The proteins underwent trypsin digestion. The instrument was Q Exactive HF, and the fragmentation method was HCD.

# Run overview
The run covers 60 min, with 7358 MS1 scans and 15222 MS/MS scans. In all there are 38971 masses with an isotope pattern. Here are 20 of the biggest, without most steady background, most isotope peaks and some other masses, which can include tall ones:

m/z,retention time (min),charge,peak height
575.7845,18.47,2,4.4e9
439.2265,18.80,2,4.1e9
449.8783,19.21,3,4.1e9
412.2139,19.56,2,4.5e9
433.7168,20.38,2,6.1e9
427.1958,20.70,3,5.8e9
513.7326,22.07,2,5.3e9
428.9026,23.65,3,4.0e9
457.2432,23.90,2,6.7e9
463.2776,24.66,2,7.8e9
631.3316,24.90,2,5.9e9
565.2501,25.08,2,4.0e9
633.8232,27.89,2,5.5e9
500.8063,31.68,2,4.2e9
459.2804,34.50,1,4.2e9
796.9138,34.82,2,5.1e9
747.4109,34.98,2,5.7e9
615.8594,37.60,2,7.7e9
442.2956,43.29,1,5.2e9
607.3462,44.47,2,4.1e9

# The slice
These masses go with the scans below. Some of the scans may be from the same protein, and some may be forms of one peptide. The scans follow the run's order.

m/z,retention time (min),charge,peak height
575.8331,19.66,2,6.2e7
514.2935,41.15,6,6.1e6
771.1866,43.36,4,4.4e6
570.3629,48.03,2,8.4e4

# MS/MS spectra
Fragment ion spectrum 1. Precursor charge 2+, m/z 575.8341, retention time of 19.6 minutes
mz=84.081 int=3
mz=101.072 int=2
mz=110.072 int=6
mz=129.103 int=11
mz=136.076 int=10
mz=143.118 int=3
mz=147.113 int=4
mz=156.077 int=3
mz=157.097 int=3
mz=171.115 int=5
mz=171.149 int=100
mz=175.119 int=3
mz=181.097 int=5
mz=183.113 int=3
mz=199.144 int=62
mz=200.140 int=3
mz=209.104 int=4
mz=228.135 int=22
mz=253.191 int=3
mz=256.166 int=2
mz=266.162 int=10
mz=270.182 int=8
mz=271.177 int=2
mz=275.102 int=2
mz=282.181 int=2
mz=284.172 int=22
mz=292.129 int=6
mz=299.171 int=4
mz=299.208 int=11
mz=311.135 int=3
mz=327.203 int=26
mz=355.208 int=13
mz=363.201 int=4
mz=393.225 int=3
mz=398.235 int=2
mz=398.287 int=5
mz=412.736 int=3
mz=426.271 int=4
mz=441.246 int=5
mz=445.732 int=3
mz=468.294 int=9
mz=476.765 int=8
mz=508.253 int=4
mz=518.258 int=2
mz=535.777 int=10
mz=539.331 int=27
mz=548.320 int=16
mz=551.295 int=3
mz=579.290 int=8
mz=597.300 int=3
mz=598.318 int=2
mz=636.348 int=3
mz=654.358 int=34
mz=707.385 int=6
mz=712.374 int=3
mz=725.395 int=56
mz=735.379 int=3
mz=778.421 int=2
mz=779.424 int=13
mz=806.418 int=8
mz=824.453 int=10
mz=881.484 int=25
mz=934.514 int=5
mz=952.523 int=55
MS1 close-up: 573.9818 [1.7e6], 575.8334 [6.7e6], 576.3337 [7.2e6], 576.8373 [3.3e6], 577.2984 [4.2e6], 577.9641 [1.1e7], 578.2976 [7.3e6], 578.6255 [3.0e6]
Putative IDs:
1. VVAAGVGELHAK, 75%
2. VVAGAVGELHAK, 20%
Fragment assignments, assuming the first: y1 (147.113), y3 (355.208), y4 (468.294), y6 (654.358), y9 (881.484), y9++ (441.246), y10 (952.523), y10++ (476.765), b2 (199.144), b3 (270.182), y1-H2O (129.103), y2-H2O (200.140), y6-H2O (636.348), y10-H2O (934.514), a2 (171.149), int(VA-CO) (143.118), int(GV) (157.097), int(VA) (171.115), int(HA) (209.104), int(AGV) (228.135), int(VAAG) (299.171), K-NH3 immonium (84.081), H immonium (110.072)

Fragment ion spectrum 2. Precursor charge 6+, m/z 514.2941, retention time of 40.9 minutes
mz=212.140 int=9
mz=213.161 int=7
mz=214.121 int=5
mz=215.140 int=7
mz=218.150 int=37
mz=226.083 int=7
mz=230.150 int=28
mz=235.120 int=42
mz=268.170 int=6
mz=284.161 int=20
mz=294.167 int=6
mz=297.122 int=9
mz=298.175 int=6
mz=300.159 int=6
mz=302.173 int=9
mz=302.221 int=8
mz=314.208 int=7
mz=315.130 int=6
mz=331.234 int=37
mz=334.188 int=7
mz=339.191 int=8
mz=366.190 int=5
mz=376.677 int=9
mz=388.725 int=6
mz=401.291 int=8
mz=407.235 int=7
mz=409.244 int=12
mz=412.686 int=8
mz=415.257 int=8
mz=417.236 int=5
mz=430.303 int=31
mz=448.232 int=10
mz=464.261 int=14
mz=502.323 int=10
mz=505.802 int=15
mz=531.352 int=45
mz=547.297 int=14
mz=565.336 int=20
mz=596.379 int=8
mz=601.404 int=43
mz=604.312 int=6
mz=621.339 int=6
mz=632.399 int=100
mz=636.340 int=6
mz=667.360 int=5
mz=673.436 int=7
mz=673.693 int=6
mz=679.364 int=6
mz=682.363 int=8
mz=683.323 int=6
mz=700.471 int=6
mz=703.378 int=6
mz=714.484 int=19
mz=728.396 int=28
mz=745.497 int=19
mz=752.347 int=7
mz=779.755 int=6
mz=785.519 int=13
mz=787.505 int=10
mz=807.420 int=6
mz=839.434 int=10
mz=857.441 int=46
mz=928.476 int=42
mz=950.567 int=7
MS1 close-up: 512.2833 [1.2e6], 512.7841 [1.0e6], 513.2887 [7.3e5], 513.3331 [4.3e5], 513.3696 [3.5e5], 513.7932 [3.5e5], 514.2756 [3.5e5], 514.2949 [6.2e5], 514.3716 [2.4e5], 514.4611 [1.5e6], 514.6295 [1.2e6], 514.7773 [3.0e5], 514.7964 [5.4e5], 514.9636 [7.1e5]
Putative IDs:
1. TKPHVNVGTIGHVDHGKTTLTAAITTVLAK, 90%
Fragment assignments: y2 (218.150), y3 (331.234), y4 (430.303), y5 (531.352), y6 (632.399), b2 (230.150), b4 (464.261), b6++ (339.191), b7++ (388.725), b8++ (417.236), b12++ (621.339), b14++ (728.396), y3-NH3 (314.208), b2-H2O (212.140), int(TTV-H2O) (284.161), int(TTV) (302.173), int(PHV) (334.188), int(ITTV) (415.257), int(PHVN) (448.232), int(PHVNV) (547.297)

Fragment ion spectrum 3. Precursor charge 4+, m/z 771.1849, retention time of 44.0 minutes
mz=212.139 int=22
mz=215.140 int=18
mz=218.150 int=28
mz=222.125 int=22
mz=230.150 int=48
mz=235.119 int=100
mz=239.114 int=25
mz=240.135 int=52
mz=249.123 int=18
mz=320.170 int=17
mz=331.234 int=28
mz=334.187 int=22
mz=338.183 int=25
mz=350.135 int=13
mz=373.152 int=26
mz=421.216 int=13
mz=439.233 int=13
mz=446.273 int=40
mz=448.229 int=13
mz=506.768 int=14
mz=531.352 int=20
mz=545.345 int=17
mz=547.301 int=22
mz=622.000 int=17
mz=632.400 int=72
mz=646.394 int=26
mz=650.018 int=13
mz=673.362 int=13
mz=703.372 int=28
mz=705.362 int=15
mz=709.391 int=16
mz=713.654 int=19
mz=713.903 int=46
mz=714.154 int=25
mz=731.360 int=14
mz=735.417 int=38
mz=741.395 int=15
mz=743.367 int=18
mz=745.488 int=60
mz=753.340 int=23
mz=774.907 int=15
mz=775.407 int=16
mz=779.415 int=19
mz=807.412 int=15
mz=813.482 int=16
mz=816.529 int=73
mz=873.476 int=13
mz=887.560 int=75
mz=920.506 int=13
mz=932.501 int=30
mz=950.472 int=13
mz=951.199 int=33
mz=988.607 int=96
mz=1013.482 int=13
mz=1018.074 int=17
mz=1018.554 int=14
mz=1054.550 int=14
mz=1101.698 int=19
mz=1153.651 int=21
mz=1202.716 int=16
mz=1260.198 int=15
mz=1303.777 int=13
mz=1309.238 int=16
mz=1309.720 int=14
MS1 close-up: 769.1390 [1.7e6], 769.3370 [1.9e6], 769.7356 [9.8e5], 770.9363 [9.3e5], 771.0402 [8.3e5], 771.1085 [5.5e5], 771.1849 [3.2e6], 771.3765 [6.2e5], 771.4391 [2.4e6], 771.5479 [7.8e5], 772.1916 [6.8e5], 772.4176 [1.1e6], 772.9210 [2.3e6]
Putative IDs:
1. TKPHVNVGTIGHVDHGKTTLTAAITTVLAK picked at isotope +1, 40%
2. TKPHVN[+0.9840]VGTIGHVDHGKTTLTAAITTVLAK, 35%
3. none of these, 25%
Fragment assignments, assuming the first: y2 (218.150), y3 (331.234), y5 (531.352), y6 (632.400), y7 (745.488), y8 (816.529), y9 (887.560), y10 (988.607), y11 (1101.698), y13 (1303.777), y16++ (813.482), y26++ (1309.238), y28+++ (951.199), y28++++ (713.654), b2 (230.150), b23+++ (779.415), b2-H2O (212.139), int(PHV) (334.187), int(PHVN) (448.229), int(PHVNV) (547.301), y28++++ iso1 (713.903), y28++++ iso2 (714.154)

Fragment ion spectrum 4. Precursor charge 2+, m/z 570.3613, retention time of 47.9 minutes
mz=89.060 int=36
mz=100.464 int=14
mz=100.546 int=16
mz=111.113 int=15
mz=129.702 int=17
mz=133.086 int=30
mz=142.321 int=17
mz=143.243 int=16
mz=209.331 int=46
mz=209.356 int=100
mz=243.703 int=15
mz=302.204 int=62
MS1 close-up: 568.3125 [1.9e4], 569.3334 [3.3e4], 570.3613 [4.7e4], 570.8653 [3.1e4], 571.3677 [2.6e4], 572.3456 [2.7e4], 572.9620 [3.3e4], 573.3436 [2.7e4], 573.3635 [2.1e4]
Putative IDs: unknown

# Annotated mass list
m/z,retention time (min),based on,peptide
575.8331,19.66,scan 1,VVAAGVGELHAK (uncertain)
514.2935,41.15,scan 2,TKPHVNVGTIGHVDHGKTTLTAAITTVLAK
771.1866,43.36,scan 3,TKPHVNVGTIGHVDHGKTTLTAAITTVLAK picked at isotope +1 (only a guess)
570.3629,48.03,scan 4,not assigned